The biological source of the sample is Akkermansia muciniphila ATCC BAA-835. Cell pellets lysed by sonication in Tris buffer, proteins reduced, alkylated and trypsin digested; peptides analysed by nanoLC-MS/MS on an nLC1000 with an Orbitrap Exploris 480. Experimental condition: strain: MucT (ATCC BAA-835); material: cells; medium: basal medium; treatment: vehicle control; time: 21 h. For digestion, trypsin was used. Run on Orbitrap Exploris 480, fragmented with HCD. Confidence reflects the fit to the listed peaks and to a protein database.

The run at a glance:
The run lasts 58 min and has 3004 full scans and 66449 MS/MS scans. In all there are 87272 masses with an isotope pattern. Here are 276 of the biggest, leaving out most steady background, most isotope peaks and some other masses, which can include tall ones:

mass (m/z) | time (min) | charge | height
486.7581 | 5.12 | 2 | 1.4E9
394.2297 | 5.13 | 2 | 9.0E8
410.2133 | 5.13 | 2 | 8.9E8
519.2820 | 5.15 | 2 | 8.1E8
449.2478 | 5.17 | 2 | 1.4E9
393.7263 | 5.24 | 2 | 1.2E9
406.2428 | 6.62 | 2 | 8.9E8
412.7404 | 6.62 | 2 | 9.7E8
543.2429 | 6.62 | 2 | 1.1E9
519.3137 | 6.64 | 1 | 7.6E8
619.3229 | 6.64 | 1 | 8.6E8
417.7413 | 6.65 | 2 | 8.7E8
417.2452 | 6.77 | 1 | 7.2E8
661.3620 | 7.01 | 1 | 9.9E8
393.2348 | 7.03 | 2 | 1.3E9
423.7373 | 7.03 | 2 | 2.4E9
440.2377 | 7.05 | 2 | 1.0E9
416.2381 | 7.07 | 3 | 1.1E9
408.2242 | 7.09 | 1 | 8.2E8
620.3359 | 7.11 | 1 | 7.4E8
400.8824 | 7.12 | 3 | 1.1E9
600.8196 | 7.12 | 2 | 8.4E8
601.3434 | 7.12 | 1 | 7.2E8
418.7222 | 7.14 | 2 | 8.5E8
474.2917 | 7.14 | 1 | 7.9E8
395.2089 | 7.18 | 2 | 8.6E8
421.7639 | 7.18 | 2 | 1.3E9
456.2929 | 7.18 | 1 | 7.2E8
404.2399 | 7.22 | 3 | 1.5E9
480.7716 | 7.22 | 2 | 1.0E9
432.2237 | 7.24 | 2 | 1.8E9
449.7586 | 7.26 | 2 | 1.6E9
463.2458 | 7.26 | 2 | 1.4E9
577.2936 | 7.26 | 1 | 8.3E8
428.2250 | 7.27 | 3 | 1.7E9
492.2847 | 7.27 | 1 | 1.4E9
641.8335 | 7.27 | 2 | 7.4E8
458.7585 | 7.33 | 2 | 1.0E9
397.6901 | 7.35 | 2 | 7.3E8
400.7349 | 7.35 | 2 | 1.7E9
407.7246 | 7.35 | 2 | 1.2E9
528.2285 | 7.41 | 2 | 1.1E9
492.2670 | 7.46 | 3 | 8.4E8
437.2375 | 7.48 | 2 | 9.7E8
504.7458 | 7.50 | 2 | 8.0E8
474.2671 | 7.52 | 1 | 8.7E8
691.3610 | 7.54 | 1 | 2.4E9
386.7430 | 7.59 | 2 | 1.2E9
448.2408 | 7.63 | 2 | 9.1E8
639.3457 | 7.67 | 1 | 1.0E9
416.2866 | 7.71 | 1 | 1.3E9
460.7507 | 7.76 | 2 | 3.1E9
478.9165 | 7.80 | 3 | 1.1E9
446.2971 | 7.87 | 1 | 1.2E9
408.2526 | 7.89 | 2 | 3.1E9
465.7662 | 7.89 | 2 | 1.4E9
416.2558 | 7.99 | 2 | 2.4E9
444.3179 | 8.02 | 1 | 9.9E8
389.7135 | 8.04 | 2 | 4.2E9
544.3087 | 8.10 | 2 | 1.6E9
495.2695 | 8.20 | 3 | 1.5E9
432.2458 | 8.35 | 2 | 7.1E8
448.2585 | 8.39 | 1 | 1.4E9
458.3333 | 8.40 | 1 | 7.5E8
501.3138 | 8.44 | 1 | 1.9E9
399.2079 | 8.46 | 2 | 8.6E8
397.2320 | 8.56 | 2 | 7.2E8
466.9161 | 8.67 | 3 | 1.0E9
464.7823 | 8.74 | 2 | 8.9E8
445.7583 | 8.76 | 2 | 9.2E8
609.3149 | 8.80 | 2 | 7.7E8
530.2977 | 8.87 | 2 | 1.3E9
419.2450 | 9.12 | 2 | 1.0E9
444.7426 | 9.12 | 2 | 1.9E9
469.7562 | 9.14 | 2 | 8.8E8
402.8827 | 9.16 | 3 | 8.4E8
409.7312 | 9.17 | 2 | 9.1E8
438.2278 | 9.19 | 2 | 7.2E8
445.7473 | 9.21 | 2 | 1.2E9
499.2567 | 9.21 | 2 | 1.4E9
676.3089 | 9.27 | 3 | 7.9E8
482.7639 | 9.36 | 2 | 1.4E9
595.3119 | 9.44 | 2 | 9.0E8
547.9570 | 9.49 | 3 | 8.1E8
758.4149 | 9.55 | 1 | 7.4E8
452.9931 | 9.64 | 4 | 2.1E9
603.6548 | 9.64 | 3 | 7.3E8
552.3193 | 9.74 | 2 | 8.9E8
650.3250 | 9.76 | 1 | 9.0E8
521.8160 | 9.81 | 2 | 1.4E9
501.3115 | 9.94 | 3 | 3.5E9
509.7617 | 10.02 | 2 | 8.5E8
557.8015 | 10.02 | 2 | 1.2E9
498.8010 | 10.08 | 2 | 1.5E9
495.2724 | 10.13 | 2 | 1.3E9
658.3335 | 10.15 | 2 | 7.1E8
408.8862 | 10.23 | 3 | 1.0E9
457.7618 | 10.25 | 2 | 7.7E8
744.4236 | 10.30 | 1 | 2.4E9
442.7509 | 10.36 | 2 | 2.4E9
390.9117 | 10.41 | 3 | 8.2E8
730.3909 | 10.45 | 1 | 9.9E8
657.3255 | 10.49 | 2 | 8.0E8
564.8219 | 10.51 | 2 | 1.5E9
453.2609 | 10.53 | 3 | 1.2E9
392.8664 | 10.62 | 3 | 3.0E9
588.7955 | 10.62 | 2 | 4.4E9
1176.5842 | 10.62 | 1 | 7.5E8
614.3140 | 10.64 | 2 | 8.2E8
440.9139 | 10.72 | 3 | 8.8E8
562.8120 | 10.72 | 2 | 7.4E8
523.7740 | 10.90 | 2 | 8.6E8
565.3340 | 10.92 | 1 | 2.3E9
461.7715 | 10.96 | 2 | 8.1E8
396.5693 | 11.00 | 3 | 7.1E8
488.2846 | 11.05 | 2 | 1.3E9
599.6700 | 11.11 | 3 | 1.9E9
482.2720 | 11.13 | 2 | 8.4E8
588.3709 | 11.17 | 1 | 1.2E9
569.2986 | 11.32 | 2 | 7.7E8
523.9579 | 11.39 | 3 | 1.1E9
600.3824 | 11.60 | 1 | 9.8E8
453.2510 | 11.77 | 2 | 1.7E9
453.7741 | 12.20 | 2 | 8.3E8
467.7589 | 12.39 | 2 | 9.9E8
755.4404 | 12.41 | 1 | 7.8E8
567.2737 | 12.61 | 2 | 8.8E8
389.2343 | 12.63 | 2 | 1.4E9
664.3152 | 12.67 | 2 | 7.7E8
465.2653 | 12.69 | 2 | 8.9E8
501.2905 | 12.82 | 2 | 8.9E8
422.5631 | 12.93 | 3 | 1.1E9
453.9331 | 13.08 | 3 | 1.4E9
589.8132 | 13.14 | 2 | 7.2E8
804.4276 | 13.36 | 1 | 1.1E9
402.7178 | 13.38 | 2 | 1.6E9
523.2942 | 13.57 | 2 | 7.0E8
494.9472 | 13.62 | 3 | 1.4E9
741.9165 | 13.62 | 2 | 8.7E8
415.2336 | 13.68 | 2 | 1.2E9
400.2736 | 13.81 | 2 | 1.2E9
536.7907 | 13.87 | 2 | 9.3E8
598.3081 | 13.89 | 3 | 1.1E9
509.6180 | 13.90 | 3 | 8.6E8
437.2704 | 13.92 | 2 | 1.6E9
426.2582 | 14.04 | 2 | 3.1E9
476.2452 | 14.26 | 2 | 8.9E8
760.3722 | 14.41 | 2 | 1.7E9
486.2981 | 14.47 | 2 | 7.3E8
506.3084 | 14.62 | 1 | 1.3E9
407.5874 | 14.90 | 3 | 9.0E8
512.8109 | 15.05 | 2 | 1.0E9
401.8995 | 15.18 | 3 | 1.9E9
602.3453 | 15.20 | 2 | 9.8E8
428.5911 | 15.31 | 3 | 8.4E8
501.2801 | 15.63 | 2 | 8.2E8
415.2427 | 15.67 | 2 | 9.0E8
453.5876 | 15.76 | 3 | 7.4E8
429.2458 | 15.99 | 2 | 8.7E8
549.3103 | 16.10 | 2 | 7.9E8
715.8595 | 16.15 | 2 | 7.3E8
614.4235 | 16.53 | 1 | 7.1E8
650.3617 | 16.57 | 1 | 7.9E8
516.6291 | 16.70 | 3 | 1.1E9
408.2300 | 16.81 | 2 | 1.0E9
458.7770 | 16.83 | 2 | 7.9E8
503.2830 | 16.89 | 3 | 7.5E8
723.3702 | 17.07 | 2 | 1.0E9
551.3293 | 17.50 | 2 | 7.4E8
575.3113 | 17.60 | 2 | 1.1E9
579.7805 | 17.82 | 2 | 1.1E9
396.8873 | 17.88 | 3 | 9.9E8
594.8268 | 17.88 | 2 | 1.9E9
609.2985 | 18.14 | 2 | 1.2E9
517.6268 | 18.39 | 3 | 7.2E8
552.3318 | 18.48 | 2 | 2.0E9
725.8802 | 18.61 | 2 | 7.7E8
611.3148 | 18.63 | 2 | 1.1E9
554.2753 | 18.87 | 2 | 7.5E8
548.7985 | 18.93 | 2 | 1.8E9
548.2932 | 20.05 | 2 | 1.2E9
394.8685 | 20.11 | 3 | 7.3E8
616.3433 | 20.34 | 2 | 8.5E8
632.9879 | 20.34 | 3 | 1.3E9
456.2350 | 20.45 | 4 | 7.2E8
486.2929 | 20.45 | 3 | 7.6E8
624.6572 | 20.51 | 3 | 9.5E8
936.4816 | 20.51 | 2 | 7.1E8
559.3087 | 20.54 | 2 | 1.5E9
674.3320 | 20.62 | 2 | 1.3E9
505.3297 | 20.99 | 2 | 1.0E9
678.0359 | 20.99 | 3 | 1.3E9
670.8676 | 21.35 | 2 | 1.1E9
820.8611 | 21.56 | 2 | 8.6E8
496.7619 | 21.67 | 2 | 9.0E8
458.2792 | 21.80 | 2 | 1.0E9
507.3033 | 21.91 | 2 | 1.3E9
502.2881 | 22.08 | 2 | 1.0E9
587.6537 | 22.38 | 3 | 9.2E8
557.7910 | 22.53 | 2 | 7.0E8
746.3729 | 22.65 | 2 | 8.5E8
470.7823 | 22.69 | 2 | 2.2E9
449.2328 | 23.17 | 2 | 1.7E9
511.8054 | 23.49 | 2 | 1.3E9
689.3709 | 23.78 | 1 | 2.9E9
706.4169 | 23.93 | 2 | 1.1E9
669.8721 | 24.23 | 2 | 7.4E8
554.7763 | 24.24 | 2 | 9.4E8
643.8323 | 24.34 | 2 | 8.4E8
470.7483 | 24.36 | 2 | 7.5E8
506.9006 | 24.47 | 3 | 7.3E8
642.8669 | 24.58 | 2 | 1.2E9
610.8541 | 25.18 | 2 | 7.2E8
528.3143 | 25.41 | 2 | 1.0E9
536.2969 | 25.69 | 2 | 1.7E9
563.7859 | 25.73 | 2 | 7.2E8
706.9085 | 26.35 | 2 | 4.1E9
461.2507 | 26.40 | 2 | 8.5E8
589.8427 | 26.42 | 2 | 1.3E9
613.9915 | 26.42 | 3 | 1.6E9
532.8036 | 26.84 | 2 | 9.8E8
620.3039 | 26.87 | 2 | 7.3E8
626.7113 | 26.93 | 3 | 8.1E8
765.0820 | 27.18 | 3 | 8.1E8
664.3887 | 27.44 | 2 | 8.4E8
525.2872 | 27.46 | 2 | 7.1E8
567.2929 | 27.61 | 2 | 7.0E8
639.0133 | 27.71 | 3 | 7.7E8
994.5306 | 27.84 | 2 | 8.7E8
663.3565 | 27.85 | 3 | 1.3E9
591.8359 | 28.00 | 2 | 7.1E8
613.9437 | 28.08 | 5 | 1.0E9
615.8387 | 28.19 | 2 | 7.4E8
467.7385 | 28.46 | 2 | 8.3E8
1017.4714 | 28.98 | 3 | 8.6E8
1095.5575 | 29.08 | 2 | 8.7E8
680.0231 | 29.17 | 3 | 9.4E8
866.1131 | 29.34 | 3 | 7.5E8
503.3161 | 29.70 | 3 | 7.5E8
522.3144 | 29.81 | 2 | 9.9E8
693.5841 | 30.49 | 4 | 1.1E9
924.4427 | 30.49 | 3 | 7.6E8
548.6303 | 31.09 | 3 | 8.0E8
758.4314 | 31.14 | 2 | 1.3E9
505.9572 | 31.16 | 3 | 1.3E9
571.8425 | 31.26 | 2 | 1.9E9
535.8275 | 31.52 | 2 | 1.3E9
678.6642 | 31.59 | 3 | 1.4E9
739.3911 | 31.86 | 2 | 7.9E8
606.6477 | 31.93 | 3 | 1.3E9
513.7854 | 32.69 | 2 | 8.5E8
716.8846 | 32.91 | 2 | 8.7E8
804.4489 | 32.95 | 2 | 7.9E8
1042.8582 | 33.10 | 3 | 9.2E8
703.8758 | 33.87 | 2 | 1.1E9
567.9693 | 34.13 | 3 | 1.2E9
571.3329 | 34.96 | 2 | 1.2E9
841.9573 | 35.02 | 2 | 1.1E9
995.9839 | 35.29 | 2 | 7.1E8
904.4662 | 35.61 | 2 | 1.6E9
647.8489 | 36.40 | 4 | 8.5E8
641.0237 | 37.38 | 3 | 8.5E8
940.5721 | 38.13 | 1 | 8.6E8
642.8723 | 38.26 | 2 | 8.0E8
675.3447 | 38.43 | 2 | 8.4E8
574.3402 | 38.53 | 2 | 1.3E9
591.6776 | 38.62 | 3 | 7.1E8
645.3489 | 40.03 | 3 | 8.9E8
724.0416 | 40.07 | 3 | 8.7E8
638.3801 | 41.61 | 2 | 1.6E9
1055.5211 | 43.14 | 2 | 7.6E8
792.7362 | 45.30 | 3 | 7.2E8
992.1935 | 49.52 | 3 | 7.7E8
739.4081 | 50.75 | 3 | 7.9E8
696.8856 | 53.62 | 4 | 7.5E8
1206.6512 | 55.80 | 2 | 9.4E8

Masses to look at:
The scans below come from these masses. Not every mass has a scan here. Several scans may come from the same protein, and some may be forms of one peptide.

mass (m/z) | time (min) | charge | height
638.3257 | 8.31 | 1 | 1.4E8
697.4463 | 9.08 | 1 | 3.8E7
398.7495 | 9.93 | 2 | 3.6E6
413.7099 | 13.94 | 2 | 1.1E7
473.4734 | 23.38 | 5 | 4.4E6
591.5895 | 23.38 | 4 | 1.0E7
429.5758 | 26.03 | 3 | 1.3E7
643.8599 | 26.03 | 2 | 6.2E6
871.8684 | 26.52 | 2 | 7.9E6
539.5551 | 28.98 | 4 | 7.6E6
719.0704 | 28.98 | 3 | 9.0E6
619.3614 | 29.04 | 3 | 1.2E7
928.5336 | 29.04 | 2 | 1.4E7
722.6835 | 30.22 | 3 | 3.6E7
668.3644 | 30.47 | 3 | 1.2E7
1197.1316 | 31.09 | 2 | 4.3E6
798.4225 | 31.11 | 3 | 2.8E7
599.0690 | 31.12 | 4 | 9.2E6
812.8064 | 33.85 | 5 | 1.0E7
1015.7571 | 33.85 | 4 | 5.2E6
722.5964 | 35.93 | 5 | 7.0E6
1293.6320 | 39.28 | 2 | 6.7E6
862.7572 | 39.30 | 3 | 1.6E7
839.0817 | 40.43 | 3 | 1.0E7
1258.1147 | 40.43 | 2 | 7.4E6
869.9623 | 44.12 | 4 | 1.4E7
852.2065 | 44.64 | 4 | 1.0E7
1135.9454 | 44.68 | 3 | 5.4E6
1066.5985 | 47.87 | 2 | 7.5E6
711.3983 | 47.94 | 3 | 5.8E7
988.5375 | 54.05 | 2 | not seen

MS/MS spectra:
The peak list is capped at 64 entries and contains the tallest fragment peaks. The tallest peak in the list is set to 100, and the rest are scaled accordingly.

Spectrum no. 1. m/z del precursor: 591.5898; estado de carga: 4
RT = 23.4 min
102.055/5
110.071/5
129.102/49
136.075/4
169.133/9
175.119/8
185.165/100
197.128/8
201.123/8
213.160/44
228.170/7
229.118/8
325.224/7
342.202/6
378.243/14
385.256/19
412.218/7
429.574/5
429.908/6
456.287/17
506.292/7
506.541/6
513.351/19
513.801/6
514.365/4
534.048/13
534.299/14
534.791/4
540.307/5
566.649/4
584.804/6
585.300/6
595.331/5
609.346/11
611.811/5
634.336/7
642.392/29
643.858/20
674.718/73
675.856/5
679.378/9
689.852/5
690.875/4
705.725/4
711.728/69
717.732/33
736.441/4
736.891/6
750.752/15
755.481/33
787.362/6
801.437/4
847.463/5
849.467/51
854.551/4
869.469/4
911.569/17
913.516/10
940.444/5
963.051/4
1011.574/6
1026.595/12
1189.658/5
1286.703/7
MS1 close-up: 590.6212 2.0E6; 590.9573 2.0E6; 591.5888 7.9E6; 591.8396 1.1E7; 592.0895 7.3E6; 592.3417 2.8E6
Ions assigned: y1 = 175.119, y3 = 385.256, y4 = 513.351, y5 = 642.392, y6 = 755.481, y6(2+) = 378.243, y7 = 854.551, y8 = 911.569, y8(2+) = 456.287, y9 = 1026.595, y9(2+) = 513.801, y10 = 1189.658, y10(2+) = 595.331, y11 = 1286.703, y11(2+) = 643.858, y11(3+) = 429.574, y12(2+) = 679.378, y13(2+) = 736.891, y14(3+) = 534.299, y15(2+) = 849.467, y15(3+) = 566.649, y16(2+) = 913.516, y16(3+) = 609.346, y17(2+) = 963.051, y18(2+) = 1011.574, y18(3+) = 674.718, y18(4+) = 506.292, y19(3+) = 717.732, y20(3+) = 750.752, b2 = 213.160, b3 = 342.202, a2 = 185.165, PV-CO internal = 169.133, PV internal = 197.128, VE-CO internal = 201.123, VK internal = 228.170, VE internal = 229.118, PVK internal = 325.224, PKDA internal = 412.218, immonium E = 102.055, immonium Y = 136.075, y11(3+) isotope = 429.908, y18(4+) isotope = 506.541
Rank 1: LVEPVKPKDAPYDGVLEKPLR (confidence 0.99)

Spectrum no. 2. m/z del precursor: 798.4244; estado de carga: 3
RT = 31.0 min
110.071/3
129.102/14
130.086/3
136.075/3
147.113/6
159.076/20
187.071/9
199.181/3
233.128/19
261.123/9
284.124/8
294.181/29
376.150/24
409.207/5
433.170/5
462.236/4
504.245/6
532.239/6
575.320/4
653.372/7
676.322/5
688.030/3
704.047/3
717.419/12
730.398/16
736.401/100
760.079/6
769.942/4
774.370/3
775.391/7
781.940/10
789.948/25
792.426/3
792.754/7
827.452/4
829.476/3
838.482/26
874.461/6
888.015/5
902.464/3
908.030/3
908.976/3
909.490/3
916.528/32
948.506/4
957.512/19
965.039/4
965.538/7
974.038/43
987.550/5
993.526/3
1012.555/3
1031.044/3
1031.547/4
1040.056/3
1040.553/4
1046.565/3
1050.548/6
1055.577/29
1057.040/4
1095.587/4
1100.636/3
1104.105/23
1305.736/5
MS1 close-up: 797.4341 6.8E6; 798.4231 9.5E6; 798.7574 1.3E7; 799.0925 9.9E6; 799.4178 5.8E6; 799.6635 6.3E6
Ions assigned: y1 = 147.113, y2 = 294.181, y3 = 409.207, y11 = 1305.736, y11(2+) = 653.372, y12(2+) = 717.419, y13(2+) = 781.940, y14(2+) = 838.482, y15(2+) = 888.015, y16(2+) = 916.528, y17(2+) = 974.038, y18(2+) = 1055.577, y18(3+) = 704.047, y19(2+) = 1104.105, y19(3+) = 736.401, y20(3+) = 760.079, b2 = 187.071, b3 = 284.124, b19(2+) = 1050.548, y1-H2O = 129.102, y1-NH3 = 130.086, y14-H2O(2+) = 829.476, y17-H2O(2+) = 965.039, y18-H2O(2+) = 1046.565, a2 = 159.076, p-H2O(3+) = 792.426, p-NH3(3+) = 792.754, PY-CO internal = 233.128, PY internal = 261.123, PYD internal = 376.150, PYDG internal = 433.170, PYDGV internal = 532.239, immonium Y = 136.075, y17-H2O(2+) isotope = 965.538
Rank 1: DAPYDGVLEKPLRITGMKDFK (confidence 0.99)

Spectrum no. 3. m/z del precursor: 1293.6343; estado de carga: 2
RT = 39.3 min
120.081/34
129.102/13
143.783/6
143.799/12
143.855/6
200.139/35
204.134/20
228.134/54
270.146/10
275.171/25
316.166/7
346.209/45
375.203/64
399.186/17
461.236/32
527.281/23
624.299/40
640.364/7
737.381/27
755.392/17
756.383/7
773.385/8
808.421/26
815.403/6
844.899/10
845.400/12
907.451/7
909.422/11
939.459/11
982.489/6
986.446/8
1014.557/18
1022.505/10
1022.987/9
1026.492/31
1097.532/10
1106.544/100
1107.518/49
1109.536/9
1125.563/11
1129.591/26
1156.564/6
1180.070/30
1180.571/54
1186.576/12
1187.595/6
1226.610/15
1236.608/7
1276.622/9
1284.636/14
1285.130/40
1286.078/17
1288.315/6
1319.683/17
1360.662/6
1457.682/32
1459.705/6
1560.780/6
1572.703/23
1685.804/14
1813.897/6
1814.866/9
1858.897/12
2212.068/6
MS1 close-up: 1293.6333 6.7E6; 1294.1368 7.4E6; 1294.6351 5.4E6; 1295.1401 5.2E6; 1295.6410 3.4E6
Ions assigned: y2 = 204.134, y3 = 275.171, y4 = 346.209, y5 = 461.236, y6 = 624.299, y7 = 737.381, y8 = 808.421, y9 = 939.459, y10 = 1026.492, y11 = 1125.563, y12 = 1226.610, y14 = 1457.682, y15 = 1572.703, y16 = 1685.804, y17 = 1813.897, y17(2+) = 907.451, y21 = 2212.068, y21(2+) = 1106.544, y22(2+) = 1180.070, y23(2+) = 1236.608, b2 = 228.134, b3 = 375.203, b7 = 773.385, b9 = 1014.557, b10 = 1129.591, b12 = 1360.662, b14 = 1560.780, b21(2+) = 1156.564, y1-H2O = 129.102, y21-H2O(2+) = 1097.532, b15-H2O(2+) = 815.403, a2 = 200.139, p-H2O(2+) = 1284.636, p-NH3(2+) = 1285.130, PAT internal = 270.146, FPA internal = 316.166, PATE internal = 399.186, PATEK internal = 527.281, PATEKL internal = 640.364, immonium F = 120.081, y22(2+) isotope = 1180.571
Rank 1: NLFPATEKLDGC[+71.0371]TVSMALYDAAGK (confidence 0.75)

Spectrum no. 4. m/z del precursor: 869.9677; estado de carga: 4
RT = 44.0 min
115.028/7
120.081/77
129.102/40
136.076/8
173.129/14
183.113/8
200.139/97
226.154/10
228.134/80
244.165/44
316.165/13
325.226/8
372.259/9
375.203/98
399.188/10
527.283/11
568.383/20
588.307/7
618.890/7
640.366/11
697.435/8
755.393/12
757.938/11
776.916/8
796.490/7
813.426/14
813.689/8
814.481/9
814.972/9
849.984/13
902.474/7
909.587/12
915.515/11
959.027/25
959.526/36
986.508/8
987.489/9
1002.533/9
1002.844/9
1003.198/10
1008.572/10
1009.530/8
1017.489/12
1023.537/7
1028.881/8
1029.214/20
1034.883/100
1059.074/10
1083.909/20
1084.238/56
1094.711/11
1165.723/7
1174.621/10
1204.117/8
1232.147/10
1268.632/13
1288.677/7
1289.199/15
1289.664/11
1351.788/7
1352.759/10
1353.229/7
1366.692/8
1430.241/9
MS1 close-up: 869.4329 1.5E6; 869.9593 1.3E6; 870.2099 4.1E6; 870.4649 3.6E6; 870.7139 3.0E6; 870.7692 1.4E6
Ions assigned: y2 = 244.165, y3 = 372.259, y5 = 568.383, y6 = 697.435, y7 = 796.490, y8 = 909.587, y10 = 1094.711, y11 = 1165.723, y12(2+) = 618.890, y13 = 1351.788, y14(2+) = 757.938, y15(2+) = 814.481, y16(2+) = 849.984, y17(2+) = 915.515, y18(2+) = 959.027, y19(2+) = 1008.572, y20(2+) = 1059.074, y22(2+) = 1174.621, y23(2+) = 1232.147, y24(2+) = 1288.677, y28(3+) = 1002.533, y29(3+) = 1034.883, y30(3+) = 1083.909, b2 = 228.134, b3 = 375.203, b28(3+) = 1002.844, y1-H2O = 129.102, y2-H2O = 226.154, a2 = 200.139, FPA internal = 316.165, PVK internal = 325.226, PATE internal = 399.188, PATEK internal = 527.283, PATEKL internal = 640.366, immonium F = 120.081, immonium Y = 136.076, y18(2+) isotope = 959.526, y30(3+) isotope = 1084.238
Rank 1: NLFPATEKLDGC[+71.0371]TVSMALYDAAGKLVEPVKPK (confidence 0.40)

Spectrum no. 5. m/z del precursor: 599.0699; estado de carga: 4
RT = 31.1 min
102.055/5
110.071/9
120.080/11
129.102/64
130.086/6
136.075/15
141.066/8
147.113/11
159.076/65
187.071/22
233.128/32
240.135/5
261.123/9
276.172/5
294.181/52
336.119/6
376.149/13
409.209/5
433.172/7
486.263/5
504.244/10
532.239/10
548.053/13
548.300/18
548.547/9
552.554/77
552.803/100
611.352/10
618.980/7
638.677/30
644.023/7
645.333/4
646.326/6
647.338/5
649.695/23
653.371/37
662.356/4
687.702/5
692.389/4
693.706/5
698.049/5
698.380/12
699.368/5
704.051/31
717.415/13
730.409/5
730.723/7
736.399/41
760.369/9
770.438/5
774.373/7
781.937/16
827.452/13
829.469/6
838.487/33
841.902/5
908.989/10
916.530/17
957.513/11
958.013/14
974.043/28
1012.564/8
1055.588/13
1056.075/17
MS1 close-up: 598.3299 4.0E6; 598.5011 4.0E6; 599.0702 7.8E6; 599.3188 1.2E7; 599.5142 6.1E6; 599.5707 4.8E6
The same neutral mass as scan 2, in a different charge state and at about the same time. The peaks in common include scan 2's y11(2+), y12(2+), y13(2+), y14(2+), y16(2+), y17(2+), y18(3+) and y19(3+).
Ions assigned: y1 = 147.113, y2 = 294.181, y3 = 409.209, y9(2+) = 548.300, y11(2+) = 653.371, y12(2+) = 717.415, y13(2+) = 781.937, y14(2+) = 838.487, y16(2+) = 916.530, y16(3+) = 611.352, y17(2+) = 974.043, y17(3+) = 649.695, y18(3+) = 704.051, y19(3+) = 736.399, y19(4+) = 552.554, b2 = 187.071, b18(3+) = 662.356, y1-H2O = 129.102, y1-NH3 = 130.086, y2-H2O = 276.172, y14-H2O(2+) = 829.469, a2 = 159.076, PY-CO internal = 233.128, PY internal = 261.123, YDG internal = 336.119, PYD internal = 376.149, PYDG internal = 433.172, PYDGV internal = 532.239, immonium E = 102.055, immonium F = 120.080, immonium Y = 136.075, y19(4+) isotope = 552.803
Rank 1: DAPYDGVLEKPLRITGMKDFK (confidence 0.99)

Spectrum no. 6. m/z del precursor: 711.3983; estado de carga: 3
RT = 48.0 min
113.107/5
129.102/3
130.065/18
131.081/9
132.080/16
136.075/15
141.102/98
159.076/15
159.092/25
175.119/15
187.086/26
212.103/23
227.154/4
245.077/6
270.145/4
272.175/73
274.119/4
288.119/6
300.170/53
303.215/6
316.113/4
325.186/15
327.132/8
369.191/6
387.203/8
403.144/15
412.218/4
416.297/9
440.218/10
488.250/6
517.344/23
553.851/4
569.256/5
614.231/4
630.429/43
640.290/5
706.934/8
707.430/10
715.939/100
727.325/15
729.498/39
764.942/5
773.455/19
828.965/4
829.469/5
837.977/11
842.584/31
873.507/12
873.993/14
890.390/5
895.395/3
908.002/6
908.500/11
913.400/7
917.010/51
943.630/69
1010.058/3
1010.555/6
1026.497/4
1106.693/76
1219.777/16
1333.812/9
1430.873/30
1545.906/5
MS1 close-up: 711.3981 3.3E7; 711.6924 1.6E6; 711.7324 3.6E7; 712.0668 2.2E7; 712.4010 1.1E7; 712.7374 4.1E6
Ions assigned: y1 = 175.119, y2 = 303.215, y3 = 416.297, y4 = 517.344, y5 = 630.429, y6 = 729.498, y7 = 842.584, y8 = 943.630, y9 = 1106.693, y9(2+) = 553.851, y10 = 1219.777, y11 = 1333.812, y12 = 1430.873, y12(2+) = 715.939, y13 = 1545.906, y13(2+) = 773.455, y14(2+) = 837.977, y16(2+) = 917.010, y17(2+) = 1010.058, b2 = 300.170, b3 = 387.203, b8 = 913.400, b9 = 1026.497, y12-H2O(2+) = 706.934, y12-NH3(2+) = 707.430, y13-NH3(2+) = 764.942, y14-H2O(2+) = 828.965, y14-NH3(2+) = 829.469, y16-H2O(2+) = 908.002, y16-NH3(2+) = 908.500, b3-H2O = 369.191, b8-H2O = 895.395, a2 = 272.175, SA-CO internal = 131.081, SA internal = 159.076, PN internal = 212.103, ED internal = 245.077, WS internal = 274.119, SAE internal = 288.119, AED internal = 316.113, PNL internal = 325.186, DPN internal = 327.132, SAED internal = 403.144, PNLY internal = 488.250, immonium Y = 136.075, immonium W = 159.092, y17(2+) isotope = 1010.555
Rank 1: LWSAEDPNLYTLVLTLKR (confidence 0.99)

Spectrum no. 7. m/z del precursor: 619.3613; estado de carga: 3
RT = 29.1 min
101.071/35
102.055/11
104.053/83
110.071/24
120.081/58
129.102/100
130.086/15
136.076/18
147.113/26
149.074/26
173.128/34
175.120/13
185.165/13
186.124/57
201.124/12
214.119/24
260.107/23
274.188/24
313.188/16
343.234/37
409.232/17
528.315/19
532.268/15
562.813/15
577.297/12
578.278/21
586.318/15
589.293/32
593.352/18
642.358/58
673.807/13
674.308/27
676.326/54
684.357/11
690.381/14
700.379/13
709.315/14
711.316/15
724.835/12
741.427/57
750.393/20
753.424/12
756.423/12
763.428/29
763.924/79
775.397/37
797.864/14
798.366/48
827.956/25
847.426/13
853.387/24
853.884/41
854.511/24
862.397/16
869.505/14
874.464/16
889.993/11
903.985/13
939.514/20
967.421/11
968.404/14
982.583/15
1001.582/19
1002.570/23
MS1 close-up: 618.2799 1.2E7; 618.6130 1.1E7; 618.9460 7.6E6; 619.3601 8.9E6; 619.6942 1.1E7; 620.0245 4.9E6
Ions assigned: y1 = 147.113, y3 = 343.234, y5 = 528.315, y6 = 642.358, y7 = 741.427, y8 = 854.511, y9 = 1001.582, b2 = 214.119, b3 = 313.188, b7 = 756.423, b9 = 1002.570, y1-H2O = 129.102, y1-NH3 = 130.086, a2 = 186.124, immonium Q = 101.071, immonium F = 120.081
Rank 1: NVVIKDSVFLVNGQPVK (confidence 0.99)
Probably mixed in: MKQPLGTLLVVSGPSGSGK (3+, m/z 619.35): y7 = 589.293, y8 = 676.326, y9 = 775.397, y10 = 874.464, b9 = 982.583

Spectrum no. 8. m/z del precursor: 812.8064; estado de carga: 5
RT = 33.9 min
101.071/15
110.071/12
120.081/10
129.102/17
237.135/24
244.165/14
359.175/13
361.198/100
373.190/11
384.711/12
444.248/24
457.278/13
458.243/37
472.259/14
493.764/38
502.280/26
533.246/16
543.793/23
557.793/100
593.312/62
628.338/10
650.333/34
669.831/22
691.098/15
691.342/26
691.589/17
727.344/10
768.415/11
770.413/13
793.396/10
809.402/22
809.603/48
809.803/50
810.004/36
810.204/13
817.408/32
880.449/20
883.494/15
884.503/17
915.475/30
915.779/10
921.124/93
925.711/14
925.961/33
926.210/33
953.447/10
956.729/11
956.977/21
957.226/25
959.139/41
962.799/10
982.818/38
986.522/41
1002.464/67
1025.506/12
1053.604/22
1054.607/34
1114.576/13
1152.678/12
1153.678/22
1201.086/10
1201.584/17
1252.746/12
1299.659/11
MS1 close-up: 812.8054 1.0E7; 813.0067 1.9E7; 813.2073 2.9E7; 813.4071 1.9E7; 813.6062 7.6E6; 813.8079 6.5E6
Ions assigned: y2 = 361.198, y4 = 533.246, y9 = 1002.464, y12(2+) = 669.831, y13(2+) = 727.344, y21(3+) = 817.408, y24(3+) = 921.124, y25(3+) = 959.139, y26(3+) = 982.818, y27(3+) = 1025.506, b2 = 237.135, b6 = 768.415, b6(2+) = 384.711, b7 = 915.475, b7(2+) = 458.243, b8 = 986.522, b8(2+) = 493.764, b9 = 1114.576, b9(2+) = 557.793, b10(2+) = 593.312, b11 = 1299.659, b11(2+) = 650.333, p-NH3(5+) = 809.402, immonium Q = 101.071, immonium H = 110.071, immonium F = 120.081, p-NH3(5+) isotope = 809.603, p-NH3(5+) 2nd isotope = 809.803, p-NH3(5+) 3rd isotope = 810.004
Rank 1: VHIRDFFAQANPVDQRDWALNIDHAKPGTVDGDWR (confidence 0.90)
Probably mixed in: ICGVVVGIIANQPNVK (2+, m/z 812.47): b4 = 373.190, y4 = 457.278, b5 = 472.259, y7 = 770.413, y8 = 883.494, y10 = 1053.604, y11 = 1152.678

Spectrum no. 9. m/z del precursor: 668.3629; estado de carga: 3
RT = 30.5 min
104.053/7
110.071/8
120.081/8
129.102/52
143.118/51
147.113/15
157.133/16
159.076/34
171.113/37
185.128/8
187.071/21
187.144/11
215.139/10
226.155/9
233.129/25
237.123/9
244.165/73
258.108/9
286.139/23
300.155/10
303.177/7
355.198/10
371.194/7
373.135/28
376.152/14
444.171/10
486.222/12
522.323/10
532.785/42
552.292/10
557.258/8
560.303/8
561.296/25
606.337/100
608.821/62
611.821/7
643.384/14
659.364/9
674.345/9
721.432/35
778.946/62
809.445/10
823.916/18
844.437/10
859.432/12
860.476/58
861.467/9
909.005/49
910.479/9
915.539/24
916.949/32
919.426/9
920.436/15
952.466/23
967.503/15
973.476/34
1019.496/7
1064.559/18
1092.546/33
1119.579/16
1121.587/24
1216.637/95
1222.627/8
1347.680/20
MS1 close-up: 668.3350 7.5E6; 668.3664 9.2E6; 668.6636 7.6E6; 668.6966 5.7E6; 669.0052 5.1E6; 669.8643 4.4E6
Relative to scan 5, this peptide measures about 390.18 Da lighter. The peaks in common include that scan's b2 and y1. Moved by the same mass, divided by the ion's charge: scan 5's y12(2+) to 522.323 (y9(2+) here), y14(2+) to 643.384 (y11(2+) here), y16(2+) to 721.432 (y13(2+) here), y17(2+) to 778.946 (y14(2+) here), y19(3+) to 606.337 (y16(3+) here).
Ions assigned: y1 = 147.113, y8 = 915.539, y9(2+) = 522.323, y11(2+) = 643.384, y13(2+) = 721.432, y14(2+) = 778.946, y15(2+) = 860.476, y16(2+) = 909.005, y16(3+) = 606.337, b2 = 187.071, y1-H2O = 129.102, a2 = 159.076, EKP internal = 355.198, PYD internal = 376.152, immonium M = 104.053
Rank 1: DAPYDGVLEKPLRITGMK (confidence 0.90)
Probably mixed in: VADAGEIMPPKSTWFEPK (3+, m/z 668.33): b2 = 171.113, y2 = 244.165, b3 = 286.139, y9 = 1119.579, y10 = 1216.637, y11 = 1347.680

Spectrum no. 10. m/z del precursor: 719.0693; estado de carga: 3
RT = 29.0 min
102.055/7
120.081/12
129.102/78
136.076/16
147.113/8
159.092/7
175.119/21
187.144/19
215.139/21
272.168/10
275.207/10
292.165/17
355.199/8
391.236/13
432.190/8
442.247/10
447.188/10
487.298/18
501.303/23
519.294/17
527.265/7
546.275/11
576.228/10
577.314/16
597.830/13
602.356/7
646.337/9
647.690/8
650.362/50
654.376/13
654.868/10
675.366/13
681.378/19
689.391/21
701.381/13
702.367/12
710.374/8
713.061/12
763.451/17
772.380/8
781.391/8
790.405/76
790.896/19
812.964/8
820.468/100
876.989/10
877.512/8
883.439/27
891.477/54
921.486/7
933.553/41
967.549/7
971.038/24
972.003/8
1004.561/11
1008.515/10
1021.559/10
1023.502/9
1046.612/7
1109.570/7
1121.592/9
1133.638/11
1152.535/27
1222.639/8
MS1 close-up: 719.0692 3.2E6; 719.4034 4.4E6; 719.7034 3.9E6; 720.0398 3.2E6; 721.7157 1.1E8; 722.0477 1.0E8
Ions assigned: y1 = 175.119, y2 = 272.168, y4 = 487.298, y5 = 650.362, y6 = 763.451, y7 = 820.468, y8 = 933.553, y14(2+) = 812.964, y17(2+) = 971.038, y17(3+) = 647.690, y18(2+) = 1021.559, y18(3+) = 681.378, b2 = 215.139, b8 = 921.486, b10 = 1109.570, b11 = 1222.639, b10-H2O(2+) = 546.275, a2 = 187.144, p-H2O(3+) = 713.061, GMKD internal = 432.190, KDFK internal = 519.294, immonium F = 120.081, immonium Y = 136.076
Rank 1: ITGMKDFKTSLLGIYSKPR (confidence 0.99)

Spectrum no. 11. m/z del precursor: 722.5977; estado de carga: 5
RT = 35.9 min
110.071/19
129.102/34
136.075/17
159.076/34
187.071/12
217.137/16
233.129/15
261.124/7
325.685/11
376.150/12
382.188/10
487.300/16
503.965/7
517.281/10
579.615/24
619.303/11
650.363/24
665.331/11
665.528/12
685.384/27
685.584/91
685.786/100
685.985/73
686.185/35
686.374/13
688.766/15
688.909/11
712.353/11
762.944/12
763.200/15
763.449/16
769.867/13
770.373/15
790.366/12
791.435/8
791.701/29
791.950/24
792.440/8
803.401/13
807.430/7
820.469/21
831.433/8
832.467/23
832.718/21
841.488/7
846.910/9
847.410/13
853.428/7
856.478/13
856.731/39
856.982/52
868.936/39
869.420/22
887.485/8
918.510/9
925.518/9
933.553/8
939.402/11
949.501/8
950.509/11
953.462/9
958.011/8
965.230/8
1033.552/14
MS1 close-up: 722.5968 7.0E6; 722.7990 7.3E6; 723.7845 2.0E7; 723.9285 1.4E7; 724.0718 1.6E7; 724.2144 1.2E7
Compared with scan 10, the neutral mass is about 1453.77 Da heavier. Shared peaks include that scan's y4, y5, y6, y7 and y8.
Ions assigned: y4 = 487.300, y5 = 650.363, y5(2+) = 325.685, y6 = 763.449, y7 = 820.469, y8 = 933.553, y13(3+) = 503.965, y30(5+) = 685.384, b2 = 187.071, b26(3+) = 949.501, a2 = 159.076, immonium Y = 136.075, y30(5+) isotope = 685.584, y30(5+) 2nd isotope = 685.786, y30(5+) 3rd isotope = 685.985
Rank 1: DAPYDGVLEKPLRITGMKDFKTSLLGIYSKPR (confidence 0.60)

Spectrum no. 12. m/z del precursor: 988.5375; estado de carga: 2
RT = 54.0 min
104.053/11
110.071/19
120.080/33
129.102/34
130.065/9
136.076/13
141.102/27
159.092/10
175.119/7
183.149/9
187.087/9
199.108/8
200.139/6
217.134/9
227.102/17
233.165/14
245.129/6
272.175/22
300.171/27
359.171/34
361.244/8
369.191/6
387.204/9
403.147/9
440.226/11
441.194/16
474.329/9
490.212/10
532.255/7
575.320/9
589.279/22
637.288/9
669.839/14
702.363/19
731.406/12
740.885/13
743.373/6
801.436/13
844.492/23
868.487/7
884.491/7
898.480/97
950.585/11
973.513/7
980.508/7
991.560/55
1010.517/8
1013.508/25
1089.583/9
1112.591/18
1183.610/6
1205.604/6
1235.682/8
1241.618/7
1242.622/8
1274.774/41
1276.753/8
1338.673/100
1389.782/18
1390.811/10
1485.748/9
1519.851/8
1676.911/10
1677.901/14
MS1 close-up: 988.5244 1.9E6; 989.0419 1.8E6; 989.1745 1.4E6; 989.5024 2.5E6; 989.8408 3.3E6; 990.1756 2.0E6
Against scan 6, the neutral mass is about 156.11 Da lighter. Recurring here: scan 6's b2 and b3. Shifted by that mass: scan 6's y5 to 474.329 (y4 here), y9 to 950.585 (y8 here), y12 to 1274.774 (y11 here).
Ions assigned: y3 = 361.244, y4 = 474.329, y8 = 950.585, y11 = 1274.774, y15 = 1676.911, b2 = 300.171, b3 = 387.204, y1-H2O = 129.102, b3-H2O = 369.191, b4-H2O = 440.226, a2 = 272.175, immonium Y = 136.076, immonium W = 159.092, y15 isotope = 1677.901
Rank 1: LWSAEDPNLYTLVLTLK (confidence 0.90)
Probably mixed in: FIGVKEAVFPFNMFPEVDPVLGPEMR (3+, m/z 989.17): y1 = 175.119, y4 = 532.255, y5 = 589.279, y6 = 702.363, b8 = 844.492, y8 = 898.480, b9 = 991.560, y9 = 1013.508, b11 = 1235.682, y11 = 1241.618, y12 = 1338.673, y13 = 1485.748

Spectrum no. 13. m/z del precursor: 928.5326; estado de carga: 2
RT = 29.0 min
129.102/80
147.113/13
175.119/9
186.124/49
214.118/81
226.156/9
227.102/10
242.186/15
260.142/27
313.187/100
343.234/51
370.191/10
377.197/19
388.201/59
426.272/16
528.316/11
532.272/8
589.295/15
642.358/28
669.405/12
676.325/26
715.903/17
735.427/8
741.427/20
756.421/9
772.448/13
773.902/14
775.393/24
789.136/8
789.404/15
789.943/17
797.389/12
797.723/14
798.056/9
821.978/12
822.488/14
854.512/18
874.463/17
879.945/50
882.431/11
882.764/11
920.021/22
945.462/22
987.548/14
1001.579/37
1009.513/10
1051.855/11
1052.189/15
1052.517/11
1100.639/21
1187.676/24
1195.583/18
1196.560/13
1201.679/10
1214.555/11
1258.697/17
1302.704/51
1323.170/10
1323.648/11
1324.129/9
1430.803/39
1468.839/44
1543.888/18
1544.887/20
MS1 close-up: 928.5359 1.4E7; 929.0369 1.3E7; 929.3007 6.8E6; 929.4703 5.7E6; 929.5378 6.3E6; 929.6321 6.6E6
Same neutral mass as scan 7, in a different charge state and at about the same time. Shared peaks include that scan's b7, y1, y3, y5, y6, y7, y8 and y9.
Ions assigned: y1 = 147.113, y3 = 343.234, y5 = 528.316, y6 = 642.358, y7 = 741.427, y8 = 854.512, y9 = 1001.579, y10 = 1100.639, y11 = 1187.676, y12 = 1302.704, y13 = 1430.803, y13(2+) = 715.903, y14 = 1543.888, y14(2+) = 772.448, y15(2+) = 821.978, b2 = 214.118, b3 = 313.187, b4 = 426.272, b7 = 756.421, y1-H2O = 129.102, a2 = 186.124, p-NH3(2+) = 920.021, IK internal = 242.186, y14 isotope = 1544.887
Rank 1: NVVIKDSVFLVNGQPVK (confidence 0.99)
Probably mixed in: MKQPLGTLLVVSGPSGSGK (2+, m/z 928.52): b2 = 260.142, b3 = 388.201, y6 = 532.272, y7 = 589.295, y8 = 676.325, y9 = 775.393, y10 = 874.463, y11 = 987.548, y13 = 1201.679, y14 = 1258.697, y16 = 1468.839

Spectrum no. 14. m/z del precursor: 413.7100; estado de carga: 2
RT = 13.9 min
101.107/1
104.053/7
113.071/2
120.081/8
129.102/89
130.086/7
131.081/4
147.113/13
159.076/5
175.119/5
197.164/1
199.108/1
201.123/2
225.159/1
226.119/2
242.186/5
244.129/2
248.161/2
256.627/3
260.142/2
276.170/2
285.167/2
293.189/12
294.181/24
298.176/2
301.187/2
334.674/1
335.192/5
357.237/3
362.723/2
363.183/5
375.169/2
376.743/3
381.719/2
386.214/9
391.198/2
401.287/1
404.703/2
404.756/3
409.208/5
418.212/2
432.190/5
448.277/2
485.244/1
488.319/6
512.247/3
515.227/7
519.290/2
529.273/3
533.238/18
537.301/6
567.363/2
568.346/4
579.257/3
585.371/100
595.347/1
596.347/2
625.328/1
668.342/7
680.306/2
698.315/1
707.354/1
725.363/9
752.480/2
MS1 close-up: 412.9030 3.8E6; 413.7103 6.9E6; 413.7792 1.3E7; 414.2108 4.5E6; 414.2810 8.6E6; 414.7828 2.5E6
Relative to scan 5, the neutral mass is about 1566.85 Da lighter. The peaks in common include scan 5's y1, y2 and y3.
Ions assigned: y1 = 147.113, y2 = 294.181, y3 = 409.208, y4 = 537.301, y5 = 668.342, y5(2+) = 334.674, y6 = 725.363, y6(2+) = 363.183, b2 = 159.076, b4 = 418.212, b5 = 533.238, b6 = 680.306, y1-H2O = 129.102, y1-NH3 = 130.086, y2-H2O = 276.170, y3-H2O = 391.198, y4-H2O = 519.290, y6-H2O = 707.354, b5-H2O = 515.227, a2 = 131.081, p-H2O(2+) = 404.703, MKD internal = 375.169, GMKD internal = 432.190, immonium K = 101.107, immonium M = 104.053, immonium F = 120.081
Rank 1: TGMKDFK (confidence 0.99)

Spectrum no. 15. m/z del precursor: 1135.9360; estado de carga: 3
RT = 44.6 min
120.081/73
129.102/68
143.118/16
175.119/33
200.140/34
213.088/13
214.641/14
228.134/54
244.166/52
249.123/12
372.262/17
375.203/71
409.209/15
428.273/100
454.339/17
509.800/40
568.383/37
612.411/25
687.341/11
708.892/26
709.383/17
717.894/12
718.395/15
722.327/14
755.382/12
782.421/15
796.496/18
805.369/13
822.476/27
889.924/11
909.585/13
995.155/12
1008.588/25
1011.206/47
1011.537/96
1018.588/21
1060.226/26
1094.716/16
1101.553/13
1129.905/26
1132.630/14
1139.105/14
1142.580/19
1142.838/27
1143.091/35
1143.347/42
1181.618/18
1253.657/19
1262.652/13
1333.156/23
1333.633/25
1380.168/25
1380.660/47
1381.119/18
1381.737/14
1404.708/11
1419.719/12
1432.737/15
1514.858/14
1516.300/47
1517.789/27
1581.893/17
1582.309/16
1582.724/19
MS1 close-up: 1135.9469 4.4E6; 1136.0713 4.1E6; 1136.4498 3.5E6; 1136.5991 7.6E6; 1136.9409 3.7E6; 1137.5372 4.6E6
Ions assigned: y2 = 244.166, y3 = 372.262, y5 = 568.383, y7 = 796.496, y8 = 909.585, y14 = 1514.858, y22(2+) = 1139.105, y26(2+) = 1381.737, y29(2+) = 1516.300, y29(3+) = 1011.206, y30(3+) = 1060.226, b2 = 228.134, b3 = 375.203, b17(2+) = 889.924, b27(2+) = 1419.719, y1-H2O = 129.102, b7-H2O = 755.382, a2 = 200.140, immonium F = 120.081, y29(3+) isotope = 1011.537
Rank 1: NLFPATEKLDGCTVSMALYDAAGKLVEPVKPK (confidence 0.90)

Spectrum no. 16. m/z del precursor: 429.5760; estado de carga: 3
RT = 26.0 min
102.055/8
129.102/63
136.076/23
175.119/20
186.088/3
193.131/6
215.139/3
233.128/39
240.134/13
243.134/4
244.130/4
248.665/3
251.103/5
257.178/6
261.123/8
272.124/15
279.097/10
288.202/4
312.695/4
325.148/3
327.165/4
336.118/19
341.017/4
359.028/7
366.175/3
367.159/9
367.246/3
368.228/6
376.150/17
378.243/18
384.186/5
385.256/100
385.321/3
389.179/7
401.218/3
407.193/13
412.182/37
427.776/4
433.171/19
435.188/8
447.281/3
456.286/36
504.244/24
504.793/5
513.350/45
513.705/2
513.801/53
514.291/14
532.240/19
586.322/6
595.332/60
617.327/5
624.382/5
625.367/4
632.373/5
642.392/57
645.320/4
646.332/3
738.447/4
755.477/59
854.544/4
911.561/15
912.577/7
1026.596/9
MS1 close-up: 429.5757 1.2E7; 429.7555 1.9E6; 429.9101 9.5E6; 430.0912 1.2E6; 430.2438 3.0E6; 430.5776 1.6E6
Relative to scan 1, the neutral mass is about 1076.62 Da lighter. Recurring here: scan 1's y6, y6(2+), y7, y8, y8(2+), y9, y9(2+) and y10(2+).
Ions assigned: y1 = 175.119, y2 = 288.202, y3 = 385.256, y3(2+) = 193.131, y4 = 513.350, y4(2+) = 257.178, y5 = 642.392, y6 = 755.477, y6(2+) = 378.243, y7 = 854.544, y7(2+) = 427.776, y8 = 911.561, y8(2+) = 456.286, y9 = 1026.596, y9(2+) = 513.801, y10(2+) = 595.332, b2 = 261.123, b3 = 376.150, b4 = 433.171, b5 = 532.240, b6 = 645.320, y3-H2O = 367.246, y3-NH3 = 368.228, y4-NH3(2+) = 248.665, y5-H2O = 624.382, y5-NH3 = 625.367, y5-H2O(2+) = 312.695, y6-NH3 = 738.447, y8-H2O(2+) = 447.281, y9-H2O(2+) = 504.793, y10-H2O(2+) = 586.322, a2 = 233.128, a5 = 504.244, a6 = 617.327, LE-CO internal = 215.139, LE internal = 243.134, YD-CO internal = 251.103, DGV internal = 272.124, YD internal = 279.097, YDG internal = 336.118, YDGV internal = 435.188, immonium E = 102.055, immonium Y = 136.076
Rank 1: PYDGVLEKPLR (confidence 0.99)

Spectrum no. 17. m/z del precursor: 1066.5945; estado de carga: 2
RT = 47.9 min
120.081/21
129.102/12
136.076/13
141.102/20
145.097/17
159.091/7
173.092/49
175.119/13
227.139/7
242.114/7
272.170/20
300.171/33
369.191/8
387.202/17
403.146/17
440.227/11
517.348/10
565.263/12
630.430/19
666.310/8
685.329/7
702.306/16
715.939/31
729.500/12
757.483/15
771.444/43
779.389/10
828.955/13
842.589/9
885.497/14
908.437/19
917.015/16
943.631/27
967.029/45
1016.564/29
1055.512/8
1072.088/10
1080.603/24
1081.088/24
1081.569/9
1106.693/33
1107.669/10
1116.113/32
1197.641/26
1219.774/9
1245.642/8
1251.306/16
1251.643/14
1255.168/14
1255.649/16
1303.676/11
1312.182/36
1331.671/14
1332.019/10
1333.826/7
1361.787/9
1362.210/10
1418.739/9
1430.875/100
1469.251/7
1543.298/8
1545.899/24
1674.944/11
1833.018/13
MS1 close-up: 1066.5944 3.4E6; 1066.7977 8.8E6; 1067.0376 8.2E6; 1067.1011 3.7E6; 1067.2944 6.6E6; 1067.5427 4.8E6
Same neutral mass as scan 6, in a different charge state and at about the same time. The peaks in common include scan 6's y8, y9, y10, y11, y12, y12(2+), y13 and y16(2+).
Ions assigned: y1 = 175.119, y4 = 517.348, y5 = 630.430, y6 = 729.500, y7 = 842.589, y8 = 943.631, y9 = 1106.693, y10 = 1219.774, y11 = 1333.826, y12 = 1430.875, y12(2+) = 715.939, y13 = 1545.899, y14 = 1674.944, y16 = 1833.018, y16(2+) = 917.015, b2 = 300.171, b3 = 387.202, b6 = 702.306, b3-H2O = 369.191, b4-H2O = 440.227, SAED internal = 403.146, immonium Y = 136.076, immonium W = 159.091
Rank 1: LWSAEDPNLYTLVLTLKR (confidence 0.99)

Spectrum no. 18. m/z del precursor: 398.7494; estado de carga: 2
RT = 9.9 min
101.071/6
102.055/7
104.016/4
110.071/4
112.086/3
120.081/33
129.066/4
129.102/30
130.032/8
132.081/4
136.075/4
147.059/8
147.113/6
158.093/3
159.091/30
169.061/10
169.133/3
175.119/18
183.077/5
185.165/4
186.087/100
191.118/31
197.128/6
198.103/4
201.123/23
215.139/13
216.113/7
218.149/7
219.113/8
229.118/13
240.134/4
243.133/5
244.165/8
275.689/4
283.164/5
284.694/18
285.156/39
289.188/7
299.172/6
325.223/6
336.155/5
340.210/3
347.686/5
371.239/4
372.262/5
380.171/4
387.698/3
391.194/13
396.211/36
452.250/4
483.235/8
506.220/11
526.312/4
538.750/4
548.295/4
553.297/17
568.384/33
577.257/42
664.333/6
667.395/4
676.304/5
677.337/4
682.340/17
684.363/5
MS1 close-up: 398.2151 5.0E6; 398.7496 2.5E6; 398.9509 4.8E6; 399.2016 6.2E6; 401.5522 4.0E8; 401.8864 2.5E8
Ions assigned: y1 = 147.113, y2 = 244.165, y3 = 372.262, y5 = 568.384, y5(2+) = 284.694, b2 = 229.118, y1-H2O = 129.102, y6-H2O(2+) = 340.210, a2 = 201.123, immonium E = 102.055
Rank 1: VEPVKPK (confidence 0.40)

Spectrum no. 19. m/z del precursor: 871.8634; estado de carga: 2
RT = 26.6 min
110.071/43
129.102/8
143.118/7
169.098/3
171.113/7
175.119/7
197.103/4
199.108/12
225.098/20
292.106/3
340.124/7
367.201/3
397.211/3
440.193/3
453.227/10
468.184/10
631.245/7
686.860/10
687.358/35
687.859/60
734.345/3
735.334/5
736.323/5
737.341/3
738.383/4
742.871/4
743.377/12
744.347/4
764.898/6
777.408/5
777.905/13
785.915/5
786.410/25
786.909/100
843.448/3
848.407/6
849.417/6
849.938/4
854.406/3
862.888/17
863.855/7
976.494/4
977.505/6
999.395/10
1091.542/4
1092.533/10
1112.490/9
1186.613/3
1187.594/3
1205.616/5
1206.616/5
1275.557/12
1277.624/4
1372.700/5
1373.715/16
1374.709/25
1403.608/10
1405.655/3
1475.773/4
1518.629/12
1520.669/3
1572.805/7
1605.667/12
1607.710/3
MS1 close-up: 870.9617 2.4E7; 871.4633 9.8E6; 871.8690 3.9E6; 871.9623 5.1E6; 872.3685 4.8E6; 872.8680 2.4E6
Ions assigned: y1 = 175.119, y3 = 453.227, y7 = 999.395, y8 = 1112.490, y9 = 1275.557, y11 = 1403.608, y12 = 1518.629, y13 = 1605.667, b2 = 225.098, b3 = 340.124, b5 = 468.184, b6 = 631.245, a2 = 197.103, immonium H = 110.071
Rank 1: HSDGAYLEC[+71.0371]QDMFR (confidence 0.70)

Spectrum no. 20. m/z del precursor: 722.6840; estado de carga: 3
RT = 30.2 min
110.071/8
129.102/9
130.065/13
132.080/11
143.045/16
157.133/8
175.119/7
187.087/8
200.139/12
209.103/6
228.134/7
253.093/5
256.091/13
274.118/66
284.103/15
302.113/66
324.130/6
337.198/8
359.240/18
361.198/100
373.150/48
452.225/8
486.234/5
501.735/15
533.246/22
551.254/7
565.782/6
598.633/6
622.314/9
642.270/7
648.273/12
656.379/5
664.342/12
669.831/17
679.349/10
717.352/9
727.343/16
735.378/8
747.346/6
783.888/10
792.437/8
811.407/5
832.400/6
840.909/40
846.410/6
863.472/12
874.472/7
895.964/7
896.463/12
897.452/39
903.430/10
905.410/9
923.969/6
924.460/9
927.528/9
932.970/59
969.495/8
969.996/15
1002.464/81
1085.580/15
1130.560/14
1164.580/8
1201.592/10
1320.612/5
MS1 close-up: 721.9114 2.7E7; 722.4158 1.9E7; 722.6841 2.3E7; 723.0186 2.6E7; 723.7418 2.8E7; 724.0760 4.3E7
Relative to scan 8, this peptide measures about 1893.97 Da lighter. Recurring here: scan 8's y2, y4, y9, y12(2+) and y13(2+).
Ions assigned: y1 = 175.119, y2 = 361.198, y4 = 533.246, y5 = 648.273, y6 = 747.346, y8 = 905.410, y9 = 1002.464, y9(2+) = 501.735, y10 = 1130.560, y10(2+) = 565.782, y11 = 1201.592, y12(2+) = 669.831, y13(2+) = 727.343, y14(2+) = 783.888, y15(2+) = 840.909, y16(2+) = 897.452, y16(3+) = 598.633, y17(2+) = 932.970, b2 = 302.113, b3 = 373.150, b4 = 486.234, b10 = 1164.580, b17(2+) = 903.430, y15-NH3(2+) = 832.400, y17-H2O(2+) = 923.969, y17-NH3(2+) = 924.460, b2-H2O = 284.103, b11-H2O(2+) = 622.314, a2 = 274.118, AK internal = 200.139, HA internal = 209.103, LN internal = 228.134, DH internal = 253.093, DHA internal = 324.130, HAK internal = 337.198, DHAK internal = 452.225, immonium H = 110.071
Rank 1: DWALNIDHAKPGTVDGDWR (confidence 0.99)

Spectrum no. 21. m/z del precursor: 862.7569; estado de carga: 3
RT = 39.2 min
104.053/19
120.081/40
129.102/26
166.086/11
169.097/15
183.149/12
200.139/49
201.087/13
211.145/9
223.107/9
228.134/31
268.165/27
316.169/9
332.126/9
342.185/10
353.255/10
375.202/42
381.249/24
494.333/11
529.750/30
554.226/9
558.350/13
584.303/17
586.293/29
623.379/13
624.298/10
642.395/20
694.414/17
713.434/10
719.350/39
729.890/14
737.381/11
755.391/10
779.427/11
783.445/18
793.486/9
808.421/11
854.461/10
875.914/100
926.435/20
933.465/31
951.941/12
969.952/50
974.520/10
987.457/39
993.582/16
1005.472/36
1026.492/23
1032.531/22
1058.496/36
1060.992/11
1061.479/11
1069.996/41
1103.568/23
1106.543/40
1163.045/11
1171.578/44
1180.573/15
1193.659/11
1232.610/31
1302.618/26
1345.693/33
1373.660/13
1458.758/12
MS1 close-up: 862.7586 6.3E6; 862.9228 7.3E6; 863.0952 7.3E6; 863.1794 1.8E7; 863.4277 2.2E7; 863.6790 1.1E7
Ions assigned: y6 = 624.298, y7 = 737.381, y8 = 808.421, y10 = 1026.492, y21(2+) = 1106.543, b2 = 228.134, b3 = 375.202, y1-H2O = 129.102, a2 = 200.139, MAL internal = 316.169, immonium M = 104.053, immonium F = 120.081
Rank 1: NLFPATEKLDGC[+71.0371]TVSMALYDAAGK (confidence 0.35)

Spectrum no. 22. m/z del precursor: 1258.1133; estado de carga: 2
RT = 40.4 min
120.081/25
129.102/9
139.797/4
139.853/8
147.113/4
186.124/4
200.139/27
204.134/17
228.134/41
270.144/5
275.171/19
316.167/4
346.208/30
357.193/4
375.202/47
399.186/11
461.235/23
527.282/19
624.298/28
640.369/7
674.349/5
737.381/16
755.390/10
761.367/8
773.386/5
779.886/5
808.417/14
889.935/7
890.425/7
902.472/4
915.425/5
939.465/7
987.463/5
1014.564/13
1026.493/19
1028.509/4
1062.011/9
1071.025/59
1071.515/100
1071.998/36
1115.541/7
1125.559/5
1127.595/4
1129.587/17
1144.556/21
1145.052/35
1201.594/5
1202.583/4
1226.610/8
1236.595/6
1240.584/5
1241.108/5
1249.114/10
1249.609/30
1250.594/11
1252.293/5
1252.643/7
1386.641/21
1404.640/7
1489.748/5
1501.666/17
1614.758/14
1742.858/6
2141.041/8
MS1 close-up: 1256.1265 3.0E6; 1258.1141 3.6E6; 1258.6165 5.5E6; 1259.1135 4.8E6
Against scan 15, this peptide measures about 890.57 Da lighter. Recurring here: that scan's b2, b3 and b17(2+). Moved by the same mass, divided by the ion's charge: that scan's y14 to 624.298 (y6 here), y29(2+) to 1071.025 (y21(2+) here).
Ions assigned: y1 = 147.113, y2 = 204.134, y3 = 275.171, y4 = 346.208, y5 = 461.235, y6 = 624.298, y7 = 737.381, y8 = 808.417, y9 = 939.465, y10 = 1026.493, y11 = 1125.559, y12 = 1226.610, y14 = 1386.641, y15 = 1501.666, y16 = 1614.758, y17 = 1742.858, y21 = 2141.041, y21(2+) = 1071.025, y22(2+) = 1144.556, b2 = 228.134, b3 = 375.202, b7 = 773.386, b9 = 1014.564, b10 = 1129.587, b14 = 1489.748, b17(2+) = 889.935, y1-H2O = 129.102, y2-H2O = 186.124, y21-H2O(2+) = 1062.011, b3-H2O = 357.193, b15-H2O(2+) = 779.886, a2 = 200.139, p-H2O(2+) = 1249.114, p-NH3(2+) = 1249.609, PAT internal = 270.144, FPA internal = 316.167, PATE internal = 399.186, PATEK internal = 527.282, PATEKL internal = 640.369, immonium F = 120.081, y22(2+) isotope = 1145.052
Rank 1: NLFPATEKLDGCTVSMALYDAAGK (confidence 0.99)

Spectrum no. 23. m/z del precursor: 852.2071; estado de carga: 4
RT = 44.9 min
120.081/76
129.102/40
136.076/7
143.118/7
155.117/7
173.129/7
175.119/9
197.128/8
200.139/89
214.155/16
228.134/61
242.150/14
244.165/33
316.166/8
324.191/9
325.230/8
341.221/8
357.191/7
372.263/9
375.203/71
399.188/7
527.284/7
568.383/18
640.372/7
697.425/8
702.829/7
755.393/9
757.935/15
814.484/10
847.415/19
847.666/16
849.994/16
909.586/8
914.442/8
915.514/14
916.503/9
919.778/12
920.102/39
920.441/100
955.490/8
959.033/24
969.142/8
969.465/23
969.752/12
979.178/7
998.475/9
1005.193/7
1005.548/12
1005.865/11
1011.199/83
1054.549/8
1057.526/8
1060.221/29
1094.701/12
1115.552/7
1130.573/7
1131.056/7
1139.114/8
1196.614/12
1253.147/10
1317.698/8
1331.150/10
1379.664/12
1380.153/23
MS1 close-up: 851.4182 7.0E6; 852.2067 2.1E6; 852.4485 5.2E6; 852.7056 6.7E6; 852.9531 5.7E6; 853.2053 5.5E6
Same neutral mass as scan 15, at another charge and at about the same time. The peaks in common include that scan's b3, y2, y3, y5, y8, y22(2+), y29(3+) and y30(3+).
Ions assigned: y2 = 244.165, y3 = 372.263, y5 = 568.383, y6 = 697.425, y8 = 909.586, y10 = 1094.701, y14(2+) = 757.935, y15(2+) = 814.484, y16(2+) = 849.994, y17(2+) = 915.514, y18(2+) = 959.033, y22(2+) = 1139.114, y23(2+) = 1196.614, y24(2+) = 1253.147, y29(3+) = 1011.199, y30(3+) = 1060.221, b2 = 228.134, b3 = 375.203, y1-H2O = 129.102, b3-H2O = 357.191, a2 = 200.139, PV internal = 197.128, FPA internal = 316.166, PATE internal = 399.188, PATEK internal = 527.284, PATEKL internal = 640.372, immonium F = 120.081, immonium Y = 136.076
Rank 1: NLFPATEKLDGCTVSMALYDAAGKLVEPVKPK (confidence 0.90)

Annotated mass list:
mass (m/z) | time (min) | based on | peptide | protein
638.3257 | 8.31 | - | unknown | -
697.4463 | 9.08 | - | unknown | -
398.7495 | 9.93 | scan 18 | VEPVKPK (only a guess) | beta-galactosidase (B2UQC2), if the peptide is right
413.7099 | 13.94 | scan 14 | TGMKDFK | beta-galactosidase (B2UQC2)
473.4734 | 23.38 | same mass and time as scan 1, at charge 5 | LVEPVKPKDAPYDGVLEKPLR | beta-galactosidase (B2UQC2)
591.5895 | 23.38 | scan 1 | LVEPVKPKDAPYDGVLEKPLR | beta-galactosidase (B2UQC2)
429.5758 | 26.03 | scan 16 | PYDGVLEKPLR | beta-galactosidase (B2UQC2)
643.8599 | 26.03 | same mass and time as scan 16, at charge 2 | PYDGVLEKPLR | beta-galactosidase (B2UQC2)
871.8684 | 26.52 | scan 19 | HSDGAYLEC[+71.0371]QDMFR (uncertain) | beta-galactosidase (B2UQC2), if the peptide is right
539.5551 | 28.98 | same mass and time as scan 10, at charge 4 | ITGMKDFKTSLLGIYSKPR | beta-galactosidase (B2UQC2)
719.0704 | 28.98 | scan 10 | ITGMKDFKTSLLGIYSKPR | beta-galactosidase (B2UQC2)
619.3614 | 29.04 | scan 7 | NVVIKDSVFLVNGQPVK | beta-galactosidase (B2UQC2)
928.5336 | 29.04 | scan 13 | NVVIKDSVFLVNGQPVK | beta-galactosidase (B2UQC2)
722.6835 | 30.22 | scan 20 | DWALNIDHAKPGTVDGDWR | beta-galactosidase (B2UQC2)
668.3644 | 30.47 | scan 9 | DAPYDGVLEKPLRITGMK | beta-galactosidase (B2UQC2)
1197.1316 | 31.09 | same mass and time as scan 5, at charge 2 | DAPYDGVLEKPLRITGMKDFK | beta-galactosidase (B2UQC2)
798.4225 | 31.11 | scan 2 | DAPYDGVLEKPLRITGMKDFK | beta-galactosidase (B2UQC2)
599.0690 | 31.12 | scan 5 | DAPYDGVLEKPLRITGMKDFK | beta-galactosidase (B2UQC2)
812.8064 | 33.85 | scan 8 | VHIRDFFAQANPVDQRDWALNIDHAKPGTVDGDWR | beta-galactosidase (B2UQC2)
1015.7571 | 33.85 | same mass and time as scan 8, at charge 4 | VHIRDFFAQANPVDQRDWALNIDHAKPGTVDGDWR | beta-galactosidase (B2UQC2)
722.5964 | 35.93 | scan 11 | DAPYDGVLEKPLRITGMKDFKTSLLGIYSKPR (uncertain) | beta-galactosidase (B2UQC2), if the peptide is right
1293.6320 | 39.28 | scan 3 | NLFPATEKLDGC[+71.0371]TVSMALYDAAGK (uncertain) | beta-galactosidase (B2UQC2), if the peptide is right
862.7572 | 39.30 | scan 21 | NLFPATEKLDGC[+71.0371]TVSMALYDAAGK (only a guess) | beta-galactosidase (B2UQC2), if the peptide is right
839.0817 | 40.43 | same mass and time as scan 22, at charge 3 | NLFPATEKLDGCTVSMALYDAAGK | beta-galactosidase (B2UQC2)
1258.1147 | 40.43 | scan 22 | NLFPATEKLDGCTVSMALYDAAGK | beta-galactosidase (B2UQC2)
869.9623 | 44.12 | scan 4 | NLFPATEKLDGC[+71.0371]TVSMALYDAAGKLVEPVKPK (only a guess) | beta-galactosidase (B2UQC2), if the peptide is right
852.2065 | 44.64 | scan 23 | NLFPATEKLDGCTVSMALYDAAGKLVEPVKPK | beta-galactosidase (B2UQC2)
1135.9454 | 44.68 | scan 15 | NLFPATEKLDGCTVSMALYDAAGKLVEPVKPK | beta-galactosidase (B2UQC2)
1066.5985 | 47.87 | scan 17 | LWSAEDPNLYTLVLTLKR | beta-galactosidase (B2UQC2)
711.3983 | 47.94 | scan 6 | LWSAEDPNLYTLVLTLKR | beta-galactosidase (B2UQC2)
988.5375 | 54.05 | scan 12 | LWSAEDPNLYTLVLTLK | beta-galactosidase (B2UQC2)

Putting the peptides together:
- Scans 1, 2, 5, 6, 7, 8, 9, 10, 12, 13, 14, 15, 16, 17, 20, 22 and 23: 13 peptides of beta-galactosidase (Amuc_0824, B2UQC2). These scans cover residues 259-293, 302-383 and 399-415 of its 1264 residues. Scans 3, 4, 11, 18, 19 and 21 may belong here too.